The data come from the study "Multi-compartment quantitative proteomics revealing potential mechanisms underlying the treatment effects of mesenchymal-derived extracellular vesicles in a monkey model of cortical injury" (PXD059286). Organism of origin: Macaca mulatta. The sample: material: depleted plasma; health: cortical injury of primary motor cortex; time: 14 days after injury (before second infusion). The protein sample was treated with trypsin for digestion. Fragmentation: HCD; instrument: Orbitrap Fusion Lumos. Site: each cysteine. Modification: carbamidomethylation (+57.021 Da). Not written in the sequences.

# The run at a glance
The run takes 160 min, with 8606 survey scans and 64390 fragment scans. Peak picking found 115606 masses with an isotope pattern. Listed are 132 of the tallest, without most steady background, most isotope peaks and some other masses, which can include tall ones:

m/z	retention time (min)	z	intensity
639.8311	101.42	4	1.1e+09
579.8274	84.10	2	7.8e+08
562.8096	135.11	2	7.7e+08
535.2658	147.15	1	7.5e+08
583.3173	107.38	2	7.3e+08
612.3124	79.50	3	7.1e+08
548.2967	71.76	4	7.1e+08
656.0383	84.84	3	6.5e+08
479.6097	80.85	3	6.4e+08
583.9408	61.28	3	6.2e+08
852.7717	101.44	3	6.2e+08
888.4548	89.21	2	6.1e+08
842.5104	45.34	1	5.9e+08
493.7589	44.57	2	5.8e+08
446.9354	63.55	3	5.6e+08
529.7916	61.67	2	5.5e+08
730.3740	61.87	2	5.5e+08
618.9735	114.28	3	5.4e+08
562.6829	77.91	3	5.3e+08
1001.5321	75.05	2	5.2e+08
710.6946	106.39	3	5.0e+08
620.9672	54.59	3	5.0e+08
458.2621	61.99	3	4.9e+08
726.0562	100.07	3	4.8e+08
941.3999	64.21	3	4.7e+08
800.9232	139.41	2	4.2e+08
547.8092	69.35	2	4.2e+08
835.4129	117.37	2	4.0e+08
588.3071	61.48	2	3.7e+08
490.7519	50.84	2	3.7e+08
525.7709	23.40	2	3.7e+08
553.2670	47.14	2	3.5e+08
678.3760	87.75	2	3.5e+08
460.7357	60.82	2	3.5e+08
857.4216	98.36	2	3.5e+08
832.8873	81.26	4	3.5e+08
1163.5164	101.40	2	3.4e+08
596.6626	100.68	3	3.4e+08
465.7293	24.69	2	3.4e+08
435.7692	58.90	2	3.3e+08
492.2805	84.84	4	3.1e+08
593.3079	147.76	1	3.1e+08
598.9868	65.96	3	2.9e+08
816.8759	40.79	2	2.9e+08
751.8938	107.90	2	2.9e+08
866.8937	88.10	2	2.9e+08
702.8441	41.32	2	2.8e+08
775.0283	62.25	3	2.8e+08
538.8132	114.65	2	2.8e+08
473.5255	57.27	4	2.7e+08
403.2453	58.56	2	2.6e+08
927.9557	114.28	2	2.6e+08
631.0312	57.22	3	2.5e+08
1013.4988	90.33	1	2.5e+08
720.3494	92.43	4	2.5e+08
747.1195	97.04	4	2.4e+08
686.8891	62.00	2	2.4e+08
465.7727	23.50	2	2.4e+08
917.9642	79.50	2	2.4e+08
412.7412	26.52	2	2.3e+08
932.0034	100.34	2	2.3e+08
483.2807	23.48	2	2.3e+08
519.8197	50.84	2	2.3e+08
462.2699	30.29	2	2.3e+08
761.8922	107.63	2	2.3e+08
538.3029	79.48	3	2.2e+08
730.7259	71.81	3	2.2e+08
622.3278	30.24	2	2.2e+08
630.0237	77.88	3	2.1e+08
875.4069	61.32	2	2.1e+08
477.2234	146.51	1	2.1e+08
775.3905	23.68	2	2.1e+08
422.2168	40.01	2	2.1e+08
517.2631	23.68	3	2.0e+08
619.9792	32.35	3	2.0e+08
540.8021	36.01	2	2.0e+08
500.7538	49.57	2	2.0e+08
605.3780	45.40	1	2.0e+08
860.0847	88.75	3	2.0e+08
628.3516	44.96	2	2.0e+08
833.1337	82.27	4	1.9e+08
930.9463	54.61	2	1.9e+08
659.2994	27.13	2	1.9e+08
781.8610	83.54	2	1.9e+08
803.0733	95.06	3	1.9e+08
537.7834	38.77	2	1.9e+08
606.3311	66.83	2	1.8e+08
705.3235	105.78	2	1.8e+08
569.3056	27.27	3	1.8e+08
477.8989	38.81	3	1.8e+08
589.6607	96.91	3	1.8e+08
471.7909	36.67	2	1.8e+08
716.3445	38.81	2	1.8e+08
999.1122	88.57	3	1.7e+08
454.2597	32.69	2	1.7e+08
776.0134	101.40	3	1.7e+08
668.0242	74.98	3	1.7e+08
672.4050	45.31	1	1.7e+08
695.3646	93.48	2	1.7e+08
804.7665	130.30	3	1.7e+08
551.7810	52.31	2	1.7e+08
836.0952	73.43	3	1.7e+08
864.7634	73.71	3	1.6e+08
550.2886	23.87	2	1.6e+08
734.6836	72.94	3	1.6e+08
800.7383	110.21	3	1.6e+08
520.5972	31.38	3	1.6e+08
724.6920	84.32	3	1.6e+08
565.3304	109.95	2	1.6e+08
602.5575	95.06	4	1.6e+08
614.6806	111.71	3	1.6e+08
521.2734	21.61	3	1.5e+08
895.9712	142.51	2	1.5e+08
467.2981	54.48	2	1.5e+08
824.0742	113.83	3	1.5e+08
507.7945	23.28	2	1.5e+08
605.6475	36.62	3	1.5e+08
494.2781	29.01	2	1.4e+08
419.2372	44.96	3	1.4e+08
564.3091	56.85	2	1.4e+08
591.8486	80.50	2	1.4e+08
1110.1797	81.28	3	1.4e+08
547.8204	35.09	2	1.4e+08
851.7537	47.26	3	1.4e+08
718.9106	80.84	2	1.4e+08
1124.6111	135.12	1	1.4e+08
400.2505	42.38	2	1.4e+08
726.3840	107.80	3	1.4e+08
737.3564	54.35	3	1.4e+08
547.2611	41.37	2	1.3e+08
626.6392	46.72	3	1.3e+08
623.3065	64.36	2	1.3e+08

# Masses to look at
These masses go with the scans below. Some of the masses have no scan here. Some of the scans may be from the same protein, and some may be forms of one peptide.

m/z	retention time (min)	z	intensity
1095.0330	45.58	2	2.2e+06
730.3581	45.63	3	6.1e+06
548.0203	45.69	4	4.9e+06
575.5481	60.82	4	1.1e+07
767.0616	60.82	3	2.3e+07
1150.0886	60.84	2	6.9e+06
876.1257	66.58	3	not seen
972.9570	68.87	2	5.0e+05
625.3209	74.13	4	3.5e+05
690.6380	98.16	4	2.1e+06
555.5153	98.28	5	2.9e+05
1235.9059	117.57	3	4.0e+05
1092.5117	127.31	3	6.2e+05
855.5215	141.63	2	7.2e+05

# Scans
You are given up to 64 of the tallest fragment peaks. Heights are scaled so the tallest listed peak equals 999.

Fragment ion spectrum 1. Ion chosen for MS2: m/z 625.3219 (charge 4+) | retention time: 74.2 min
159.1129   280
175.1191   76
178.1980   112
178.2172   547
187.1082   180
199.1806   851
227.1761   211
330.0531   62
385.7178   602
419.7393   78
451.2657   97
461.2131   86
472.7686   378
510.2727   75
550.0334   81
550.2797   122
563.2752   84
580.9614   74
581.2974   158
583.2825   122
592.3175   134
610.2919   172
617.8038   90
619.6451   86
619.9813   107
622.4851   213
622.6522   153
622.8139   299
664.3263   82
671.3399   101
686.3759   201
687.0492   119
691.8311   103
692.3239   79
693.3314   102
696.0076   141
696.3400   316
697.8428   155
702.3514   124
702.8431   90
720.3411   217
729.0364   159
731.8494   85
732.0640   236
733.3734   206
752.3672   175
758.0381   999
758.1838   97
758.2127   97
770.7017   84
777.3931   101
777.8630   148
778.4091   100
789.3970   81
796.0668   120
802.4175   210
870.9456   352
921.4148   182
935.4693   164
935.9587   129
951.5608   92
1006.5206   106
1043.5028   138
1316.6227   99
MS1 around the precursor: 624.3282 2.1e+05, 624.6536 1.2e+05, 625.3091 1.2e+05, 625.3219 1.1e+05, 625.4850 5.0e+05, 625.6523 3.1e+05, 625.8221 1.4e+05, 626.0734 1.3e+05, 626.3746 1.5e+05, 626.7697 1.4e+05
Peak assignments: y1+ at 175.1191, y7++ at 385.7178, y14++ at 802.4175, y15++ at 870.9456, y15+++ at 580.9614, y16++ at 935.4693, y18++ at 1043.5028, y18+++ at 696.0076, y19+++ at 729.0364, y20+++ at 758.0381, b2+ at 227.1761, a2+ at 199.1806, y18+++ isotope at 696.3400
First choice: LISVDTEHSNIYLQN[+0.9840]GPDRIGR - moderate or LISVDTEHSN[+0.9840]IYLQNGPDRIGR - very weak
The site of the modification is ambiguous.
From: Ceruloplasmin (CP, A0A1D5QT32)

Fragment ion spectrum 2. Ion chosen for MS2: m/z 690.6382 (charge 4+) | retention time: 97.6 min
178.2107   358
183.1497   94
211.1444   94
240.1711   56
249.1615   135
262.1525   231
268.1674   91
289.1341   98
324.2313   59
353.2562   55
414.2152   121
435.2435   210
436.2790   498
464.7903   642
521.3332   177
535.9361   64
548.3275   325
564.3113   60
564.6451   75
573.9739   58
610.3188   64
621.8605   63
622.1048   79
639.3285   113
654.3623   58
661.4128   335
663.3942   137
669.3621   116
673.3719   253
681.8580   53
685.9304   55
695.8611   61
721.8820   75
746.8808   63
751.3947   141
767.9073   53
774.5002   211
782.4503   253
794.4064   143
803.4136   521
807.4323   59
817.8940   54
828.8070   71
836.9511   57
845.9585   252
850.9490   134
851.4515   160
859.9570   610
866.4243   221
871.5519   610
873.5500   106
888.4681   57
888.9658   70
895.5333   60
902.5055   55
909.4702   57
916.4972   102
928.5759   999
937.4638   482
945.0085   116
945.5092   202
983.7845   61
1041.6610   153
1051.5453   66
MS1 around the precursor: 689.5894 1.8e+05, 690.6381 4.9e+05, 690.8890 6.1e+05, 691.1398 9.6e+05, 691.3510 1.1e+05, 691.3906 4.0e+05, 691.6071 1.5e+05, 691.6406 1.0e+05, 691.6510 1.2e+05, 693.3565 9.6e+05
Peak assignments: y3+ at 435.2435, y4+ at 548.3275, y5+ at 661.4128, y6+ at 774.5002, y7+ at 871.5519, y7++ at 436.2790, y8+ at 928.5759, y8++ at 464.7903, y9+ at 1041.6610, y9++ at 521.3332, b3+ at 414.2152, b6+ at 751.3947, b7+ at 866.4243, b8+ at 937.4638, b11++ at 639.3285, b12++ at 695.8611, b15++ at 803.4136, b16++ at 859.9570, b17++ at 916.4972, b18++ at 945.0085, b15-H2O++ at 794.4064, b16-H2O++ at 850.9490, b16-NH3++ at 851.4515, a2+ at 249.1615, a8+ at 909.4702, internal-PL-CO at 183.1497, internal-PL at 211.1444, internal-IGP at 268.1674, internal-CK at 289.1341, internal-PLI at 324.2313, b18++ isotope at 945.5092
First choice: IYHSHIDAPKDIASGLIGPLIICKK - very strong
From: Ceruloplasmin (CP, A0A1D5QT32)

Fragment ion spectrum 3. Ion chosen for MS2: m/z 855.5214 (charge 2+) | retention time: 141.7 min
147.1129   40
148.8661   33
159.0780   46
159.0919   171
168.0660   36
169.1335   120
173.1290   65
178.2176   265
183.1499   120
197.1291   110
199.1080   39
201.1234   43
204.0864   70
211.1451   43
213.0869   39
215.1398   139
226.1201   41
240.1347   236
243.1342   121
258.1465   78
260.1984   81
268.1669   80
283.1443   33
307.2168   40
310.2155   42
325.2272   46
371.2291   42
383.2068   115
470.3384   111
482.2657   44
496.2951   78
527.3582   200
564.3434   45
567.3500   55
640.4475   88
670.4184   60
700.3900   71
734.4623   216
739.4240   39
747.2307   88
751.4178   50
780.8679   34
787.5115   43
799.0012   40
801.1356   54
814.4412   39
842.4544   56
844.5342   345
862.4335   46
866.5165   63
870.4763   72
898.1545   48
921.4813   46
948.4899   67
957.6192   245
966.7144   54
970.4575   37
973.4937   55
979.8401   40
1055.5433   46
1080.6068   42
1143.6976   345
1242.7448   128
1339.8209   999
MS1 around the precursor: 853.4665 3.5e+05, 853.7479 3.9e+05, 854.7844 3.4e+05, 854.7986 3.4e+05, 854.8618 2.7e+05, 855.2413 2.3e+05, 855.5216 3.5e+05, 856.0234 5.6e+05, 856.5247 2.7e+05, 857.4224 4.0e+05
Peak assignments: y1+ at 147.1129, y2+ at 260.1984, y4+ at 470.3384, y5+ at 527.3582, y6+ at 640.4475, y7+ at 787.5115, y8+ at 844.5342, y9+ at 957.6192, y10+ at 1143.6976, y12+ at 1339.8209, y12++ at 670.4184, y13++ at 734.4623, b2+ at 243.1342, b3+ at 371.2291, b5+ at 567.3500, b7+ at 866.5165, a2+ at 215.1398, internal-PV-CO at 169.1335, internal-PI-CO at 183.1499, internal-PV at 197.1291, internal-PI at 211.1451, internal-EK-H2O at 240.1347, internal-EK at 258.1465, internal-LGP at 268.1669, internal-KPV at 325.2272, internal-PVW at 383.2068, internal-PVWL at 496.2951, internal-PVWLGF at 700.3900, imm W at 159.0919
First choice: IEKPVWLGFLGPIIK - very strong
From: Ceruloplasmin (CP, A0A1D5QT32)

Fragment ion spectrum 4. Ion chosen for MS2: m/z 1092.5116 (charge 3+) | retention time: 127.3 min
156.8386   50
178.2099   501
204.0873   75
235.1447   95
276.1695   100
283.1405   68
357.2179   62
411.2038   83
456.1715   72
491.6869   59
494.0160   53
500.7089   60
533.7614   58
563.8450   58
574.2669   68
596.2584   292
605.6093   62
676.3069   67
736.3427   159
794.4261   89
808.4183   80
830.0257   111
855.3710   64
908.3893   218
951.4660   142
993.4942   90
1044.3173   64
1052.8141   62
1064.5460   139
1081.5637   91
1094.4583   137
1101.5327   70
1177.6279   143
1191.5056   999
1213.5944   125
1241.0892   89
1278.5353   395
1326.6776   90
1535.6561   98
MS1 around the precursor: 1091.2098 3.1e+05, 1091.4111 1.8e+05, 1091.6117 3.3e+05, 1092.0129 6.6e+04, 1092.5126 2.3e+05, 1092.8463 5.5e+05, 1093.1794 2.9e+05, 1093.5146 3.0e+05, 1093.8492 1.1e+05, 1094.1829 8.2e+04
Peak assignments: y2+ at 276.1695, y6+ at 736.3427, y8+ at 908.3893, y10+ at 1094.4583, y11+ at 1191.5056, y11++ at 596.2584, y12+ at 1278.5353, y14+ at 1535.6561, b10+ at 1213.5944, b11+ at 1326.6776, a2+ at 235.1447, internal-PGQ at 283.1405, internal-PGEGD at 456.1715, internal-PGQQY at 574.2669
First choice: VYPGQQYTYLLLATEEQSPGEGDSNCVTR - strong
From: Ceruloplasmin (CP, A0A1D5QT32)

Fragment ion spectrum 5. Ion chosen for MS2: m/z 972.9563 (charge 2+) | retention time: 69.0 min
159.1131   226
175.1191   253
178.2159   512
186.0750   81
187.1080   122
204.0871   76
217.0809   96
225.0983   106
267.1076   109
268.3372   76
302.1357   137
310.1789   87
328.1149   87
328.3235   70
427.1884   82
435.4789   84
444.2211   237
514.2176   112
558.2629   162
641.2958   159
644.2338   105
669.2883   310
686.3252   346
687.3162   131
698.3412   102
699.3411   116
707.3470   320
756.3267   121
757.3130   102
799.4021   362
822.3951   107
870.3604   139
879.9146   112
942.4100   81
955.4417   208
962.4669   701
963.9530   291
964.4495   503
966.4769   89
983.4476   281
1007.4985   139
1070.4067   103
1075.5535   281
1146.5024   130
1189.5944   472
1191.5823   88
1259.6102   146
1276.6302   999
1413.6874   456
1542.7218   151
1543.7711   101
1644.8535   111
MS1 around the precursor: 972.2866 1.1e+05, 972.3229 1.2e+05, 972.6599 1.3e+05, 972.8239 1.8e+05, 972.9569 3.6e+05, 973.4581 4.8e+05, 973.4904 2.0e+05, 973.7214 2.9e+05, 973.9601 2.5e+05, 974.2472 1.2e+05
Peak assignments: y1+ at 175.1191, y4+ at 444.2211, y5+ at 558.2629, y6+ at 686.3252, y7+ at 799.4021, y8+ at 962.4669, y9+ at 1075.5535, y10+ at 1189.5944, y11+ at 1276.6302, y12+ at 1413.6874, y12++ at 707.3470, y13+ at 1542.7218, y14++ at 822.3951, y15++ at 879.9146, b2+ at 187.1080, b3+ at 302.1357, b6+ at 669.2883, b7+ at 756.3267, b8+ at 870.3604, b9+ at 983.4476, b10+ at 1146.5024, b11+ at 1259.6102, y4-NH3+ at 427.1884, y12-H2O++ at 698.3412, b5-H2O+ at 514.2176, a2+ at 159.1131, prec-H2O++ at 963.9530, prec-NH3++ at 964.4495, internal-DT at 217.0809, internal-HS at 225.0983, internal-EH at 267.1076
First choice: SVDTEHSNIYLQNGPDR - very strong
From: Ceruloplasmin (CP, A0A1D5QT32)

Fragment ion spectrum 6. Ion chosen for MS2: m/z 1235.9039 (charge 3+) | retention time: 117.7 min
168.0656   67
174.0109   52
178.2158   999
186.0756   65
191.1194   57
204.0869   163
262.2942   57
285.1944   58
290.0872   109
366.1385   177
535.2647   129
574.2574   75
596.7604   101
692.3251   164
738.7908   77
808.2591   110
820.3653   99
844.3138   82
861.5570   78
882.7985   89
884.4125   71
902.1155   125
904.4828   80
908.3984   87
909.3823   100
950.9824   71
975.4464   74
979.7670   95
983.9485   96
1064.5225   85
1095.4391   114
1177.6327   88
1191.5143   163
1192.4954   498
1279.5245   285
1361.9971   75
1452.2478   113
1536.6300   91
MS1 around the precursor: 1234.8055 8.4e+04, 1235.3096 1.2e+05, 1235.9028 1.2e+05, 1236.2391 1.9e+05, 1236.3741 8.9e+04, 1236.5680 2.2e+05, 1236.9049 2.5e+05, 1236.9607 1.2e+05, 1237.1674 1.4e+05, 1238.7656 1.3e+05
Peak assignments: y4+ at 535.2647, y8+ at 909.3823, y10+ at 1095.4391, y11+ at 1192.4954, y12+ at 1279.5245, y14+ at 1536.6300, b6+ at 692.3251
First choice: ADDKVYPGQQYTYLLLATEEQSPGEGDSN[+0.9840]CVTR - weak
From: Ceruloplasmin (CP, A0A1D5QT32), if the peptide is right

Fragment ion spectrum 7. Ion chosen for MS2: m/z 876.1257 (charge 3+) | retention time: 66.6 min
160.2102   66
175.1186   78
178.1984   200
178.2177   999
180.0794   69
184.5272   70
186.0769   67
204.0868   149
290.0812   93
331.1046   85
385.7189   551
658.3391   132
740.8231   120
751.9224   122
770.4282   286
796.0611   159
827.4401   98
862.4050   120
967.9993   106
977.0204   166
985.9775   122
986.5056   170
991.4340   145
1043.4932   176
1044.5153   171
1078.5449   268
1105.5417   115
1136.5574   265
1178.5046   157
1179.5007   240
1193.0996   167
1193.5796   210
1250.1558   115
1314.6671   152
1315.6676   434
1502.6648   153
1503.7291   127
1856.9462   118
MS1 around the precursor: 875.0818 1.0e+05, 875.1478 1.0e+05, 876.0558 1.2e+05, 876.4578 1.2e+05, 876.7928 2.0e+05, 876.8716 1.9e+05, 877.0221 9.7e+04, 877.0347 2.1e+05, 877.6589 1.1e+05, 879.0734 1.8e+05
Peak assignments: y1+ at 175.1186, y7+ at 770.4282, y7++ at 385.7189, y17++ at 985.9775, y18++ at 1043.4932, y20++ at 1136.5574, y21++ at 1193.0996, b16+ at 1856.9462
First choice: KLISVDTEHSNIYLQN[+0.9840]GPDRIGR - strong
From: Ceruloplasmin (CP, A0A1D5QT32)

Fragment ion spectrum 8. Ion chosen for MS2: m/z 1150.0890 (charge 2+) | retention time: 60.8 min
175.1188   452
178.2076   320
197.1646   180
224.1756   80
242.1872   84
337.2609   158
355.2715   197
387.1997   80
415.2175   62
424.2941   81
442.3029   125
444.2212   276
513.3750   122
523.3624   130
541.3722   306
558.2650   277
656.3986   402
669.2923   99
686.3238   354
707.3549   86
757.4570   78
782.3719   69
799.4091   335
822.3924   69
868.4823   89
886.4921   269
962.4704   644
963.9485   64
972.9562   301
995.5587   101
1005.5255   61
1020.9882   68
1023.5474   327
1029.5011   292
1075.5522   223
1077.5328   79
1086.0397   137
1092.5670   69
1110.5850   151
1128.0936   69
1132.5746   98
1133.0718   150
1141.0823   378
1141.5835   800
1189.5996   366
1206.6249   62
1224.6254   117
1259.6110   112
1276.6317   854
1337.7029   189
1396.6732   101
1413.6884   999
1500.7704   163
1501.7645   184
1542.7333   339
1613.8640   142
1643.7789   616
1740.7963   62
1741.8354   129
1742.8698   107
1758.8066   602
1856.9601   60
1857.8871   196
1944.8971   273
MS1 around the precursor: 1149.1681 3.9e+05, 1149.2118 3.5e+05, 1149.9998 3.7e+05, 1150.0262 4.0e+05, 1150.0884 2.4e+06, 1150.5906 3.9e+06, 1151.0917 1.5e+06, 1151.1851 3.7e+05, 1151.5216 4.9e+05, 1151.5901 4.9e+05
Compared with scan 5, this peptide measures about 354.27 Da heavier. Shared peaks include that scan's y8+, y9+, y10+, y11+, y12+, y12++, y13+ and y14++. Moved by the same mass: scan 5's b2+ to 541.3722 (b5+ here), b3+ to 656.3986 (b6+ here), b6+ to 1023.5474 (b9+ here), b7+ to 1110.5850 (b10+ here), b8+ to 1224.6254 (b11+ here).
Peak assignments: y1+ at 175.1188, y3+ at 387.1997, y4+ at 444.2212, y5+ at 558.2650, y6+ at 686.3238, y7+ at 799.4091, y8+ at 962.4704, y9+ at 1075.5522, y10+ at 1189.5996, y11+ at 1276.6317, y12+ at 1413.6884, y12++ at 707.3549, y13+ at 1542.7333, y14+ at 1643.7789, y14++ at 822.3924, y15+ at 1758.8066, y16+ at 1857.8871, y17+ at 1944.8971, y17++ at 972.9562, y18++ at 1029.5011, y19++ at 1086.0397, b2+ at 242.1872, b3+ at 355.2715, b4+ at 442.3029, b5+ at 541.3722, b6+ at 656.3986, b8+ at 886.4921, b9+ at 1023.5474, b10+ at 1110.5850, b11+ at 1224.6254, b12+ at 1337.7029, b13+ at 1500.7704, b14+ at 1613.8640, b18++ at 1005.5255, y6-NH3+ at 669.2923, y11-NH3+ at 1259.6110, y12-NH3+ at 1396.6732, y15-H2O+ at 1740.7963, y17-H2O++ at 963.9485, y18-NH3++ at 1020.9882, y19-NH3++ at 1077.5328, b2-H2O+ at 224.1756, b3-H2O+ at 337.2609, b4-H2O+ at 424.2941, b5-H2O+ at 523.3624, b8-H2O+ at 868.4823, b10-H2O+ at 1092.5670, b11-H2O+ at 1206.6249, a5+ at 513.3750, a9+ at 995.5587, prec-H2O++ at 1141.0823, prec-NH3++ at 1141.5835, internal-ISVD at 415.2175, b13+ isotope at 1501.7645
First choice: KLISVDTEHSNIYLQNGPDR - very strong
From: Ceruloplasmin (CP, A0A1D5QT32)

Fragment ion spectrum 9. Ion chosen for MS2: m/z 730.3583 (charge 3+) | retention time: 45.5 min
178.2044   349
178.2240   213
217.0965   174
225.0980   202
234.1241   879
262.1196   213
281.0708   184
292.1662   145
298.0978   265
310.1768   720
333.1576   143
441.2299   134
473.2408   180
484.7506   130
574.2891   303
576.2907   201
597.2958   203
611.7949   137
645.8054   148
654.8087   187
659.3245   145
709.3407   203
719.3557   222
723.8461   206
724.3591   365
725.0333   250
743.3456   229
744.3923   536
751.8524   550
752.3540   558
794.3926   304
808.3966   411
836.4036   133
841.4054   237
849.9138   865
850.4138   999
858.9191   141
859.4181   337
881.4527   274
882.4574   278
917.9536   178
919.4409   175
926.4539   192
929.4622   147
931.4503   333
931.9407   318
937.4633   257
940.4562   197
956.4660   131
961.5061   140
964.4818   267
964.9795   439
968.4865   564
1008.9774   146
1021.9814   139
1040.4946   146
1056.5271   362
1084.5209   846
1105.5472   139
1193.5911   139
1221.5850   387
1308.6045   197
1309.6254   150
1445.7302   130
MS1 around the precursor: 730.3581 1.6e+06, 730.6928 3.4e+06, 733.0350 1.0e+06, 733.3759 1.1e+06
Peak assignments: y2+ at 310.1768, y3+ at 473.2408, y4+ at 574.2891, y6+ at 744.3923, y7+ at 881.4527, y7++ at 441.2299, y8+ at 968.4865, y8++ at 484.7506, y9+ at 1105.5472, y16++ at 964.4818, b2+ at 262.1196, b3+ at 333.1576, b5+ at 576.2907, b7+ at 836.4036, b8+ at 937.4633, b9+ at 1084.5209, b10+ at 1221.5850, b11+ at 1308.6045, b11++ at 654.8087, b13++ at 751.8524, b14++ at 808.3966, b15++ at 858.9191, b16++ at 940.4562, b17++ at 1021.9814, y2-H2O+ at 292.1662, b8-H2O+ at 919.4409, b11-H2O++ at 645.8054, b13-NH3++ at 743.3456, b15-H2O++ at 849.9138, b15-NH3++ at 850.4138, b16-H2O++ at 931.4503, b16-NH3++ at 931.9407, a2+ at 234.1241, a9+ at 1056.5271, a10+ at 1193.5911, prec-H2O+++ at 724.3591, internal-HS at 225.0980, b13++ isotope at 752.3540, y7+ isotope at 882.4574, y16++ isotope at 964.9795
First choice: NFASRPYTFHSHGITYYK - very strong
From: Ceruloplasmin (CP, A0A1D5QT32)

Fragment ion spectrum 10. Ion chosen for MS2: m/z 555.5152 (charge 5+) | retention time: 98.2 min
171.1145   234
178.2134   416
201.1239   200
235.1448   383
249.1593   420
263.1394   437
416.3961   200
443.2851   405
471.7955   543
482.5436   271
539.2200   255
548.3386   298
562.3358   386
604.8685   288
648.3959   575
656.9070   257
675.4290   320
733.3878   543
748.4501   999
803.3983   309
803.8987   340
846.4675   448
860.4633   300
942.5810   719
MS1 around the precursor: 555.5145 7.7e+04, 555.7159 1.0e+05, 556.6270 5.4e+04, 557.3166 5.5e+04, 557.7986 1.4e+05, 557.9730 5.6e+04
Peak assignments: y4+ at 562.3358, y5+ at 675.4290, y7++ at 443.2851, y8+ at 942.5810, y8++ at 471.7955, y12++ at 656.9070, b15++ at 803.3983, y11-NH3++ at 604.8685, y12-NH3++ at 648.3959, b6-H2O+ at 733.3878, a2+ at 249.1593, internal-GL at 171.1145, b15++ isotope at 803.8987
First choice: IYHSHIDAPKDIASGLIGPLIICK[+14.0157]K - very weak
From: Ceruloplasmin (CP, A0A1D5QT32), if the peptide is right

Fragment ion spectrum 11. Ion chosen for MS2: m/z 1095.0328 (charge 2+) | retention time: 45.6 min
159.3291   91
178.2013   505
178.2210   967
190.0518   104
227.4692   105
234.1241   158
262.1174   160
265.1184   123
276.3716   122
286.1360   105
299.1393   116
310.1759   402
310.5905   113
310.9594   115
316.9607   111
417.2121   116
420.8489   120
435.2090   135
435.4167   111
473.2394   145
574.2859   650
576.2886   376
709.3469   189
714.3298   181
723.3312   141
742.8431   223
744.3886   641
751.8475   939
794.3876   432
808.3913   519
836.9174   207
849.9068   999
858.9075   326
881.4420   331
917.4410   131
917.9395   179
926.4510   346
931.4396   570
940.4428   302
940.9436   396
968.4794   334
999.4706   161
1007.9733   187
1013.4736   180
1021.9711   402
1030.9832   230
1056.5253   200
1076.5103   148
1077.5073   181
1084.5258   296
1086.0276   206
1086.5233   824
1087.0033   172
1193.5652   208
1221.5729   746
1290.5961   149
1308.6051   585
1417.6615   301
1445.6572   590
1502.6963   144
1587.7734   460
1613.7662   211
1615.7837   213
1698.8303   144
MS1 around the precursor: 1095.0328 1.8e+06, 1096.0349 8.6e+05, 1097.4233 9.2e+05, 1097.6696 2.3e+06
The same neutral mass as scan 9, at another charge and at about the same time. Shared peaks include that scan's b16++, b17++, y2+, y3+, y4+, y6+, y7+ and y8+.
Peak assignments: y2+ at 310.1759, y3+ at 473.2394, y4+ at 574.2859, y6+ at 744.3886, y7+ at 881.4420, y8+ at 968.4794, y13+ at 1613.7662, b2+ at 262.1174, b5+ at 576.2886, b9+ at 1084.5258, b10+ at 1221.5729, b11+ at 1308.6051, b12+ at 1445.6572, b12++ at 723.3312, b13+ at 1502.6963, b13++ at 751.8475, b14+ at 1615.7837, b14++ at 808.3913, b15++ at 858.9075, b16++ at 940.4428, b17++ at 1021.9711, b11-H2O+ at 1290.5961, b12-H2O++ at 714.3298, b13-H2O++ at 742.8431, b15-H2O+ at 1698.8303, b15-H2O++ at 849.9068, b16-H2O++ at 931.4396, b17-NH3++ at 1013.4736, a2+ at 234.1241, a9+ at 1056.5253, a12+ at 1417.6615, a14+ at 1587.7734, prec-H2O++ at 1086.0276, prec-NH3++ at 1086.5233, internal-YT at 265.1184, b16++ isotope at 940.9436
First choice: NFASRPYTFHSHGITYYK - very strong
From: Ceruloplasmin (CP, A0A1D5QT32)

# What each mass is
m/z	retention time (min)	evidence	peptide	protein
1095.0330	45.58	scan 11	NFASRPYTFHSHGITYYK	Ceruloplasmin (A0A1D5QT32)
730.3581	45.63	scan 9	NFASRPYTFHSHGITYYK	Ceruloplasmin (A0A1D5QT32)
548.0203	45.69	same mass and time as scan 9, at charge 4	NFASRPYTFHSHGITYYK	Ceruloplasmin (A0A1D5QT32)
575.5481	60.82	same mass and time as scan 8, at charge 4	KLISVDTEHSNIYLQNGPDR	Ceruloplasmin (A0A1D5QT32)
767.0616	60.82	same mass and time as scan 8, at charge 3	KLISVDTEHSNIYLQNGPDR	Ceruloplasmin (A0A1D5QT32)
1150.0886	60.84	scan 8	KLISVDTEHSNIYLQNGPDR	Ceruloplasmin (A0A1D5QT32)
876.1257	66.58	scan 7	KLISVDTEHSNIYLQN[+0.9840]GPDRIGR	Ceruloplasmin (A0A1D5QT32)
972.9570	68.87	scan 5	SVDTEHSNIYLQNGPDR	Ceruloplasmin (A0A1D5QT32)
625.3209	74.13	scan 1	LISVDTEHSNIYLQN[+0.9840]GPDRIGR (site uncertain)	Ceruloplasmin (A0A1D5QT32)
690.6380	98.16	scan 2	IYHSHIDAPKDIASGLIGPLIICKK	Ceruloplasmin (A0A1D5QT32)
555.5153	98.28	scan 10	IYHSHIDAPKDIASGLIGPLIICK[+14.0157]K (only a guess)	Ceruloplasmin (A0A1D5QT32), if the peptide is right
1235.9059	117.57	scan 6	ADDKVYPGQQYTYLLLATEEQSPGEGDSN[+0.9840]CVTR (uncertain)	Ceruloplasmin (A0A1D5QT32), if the peptide is right
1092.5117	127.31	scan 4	VYPGQQYTYLLLATEEQSPGEGDSNCVTR	Ceruloplasmin (A0A1D5QT32)
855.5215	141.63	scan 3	IEKPVWLGFLGPIIK	Ceruloplasmin (A0A1D5QT32)

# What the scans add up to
- Scans 1, 2, 3, 4, 5, 7, 8, 9 and 11: 8 peptides of Ceruloplasmin (CP, A0A1D5QT32). These scans cover residues 43-65, 84-98, 111-128 and 149-202 of its 1065 residues. Scans 6 and 10 may belong here too.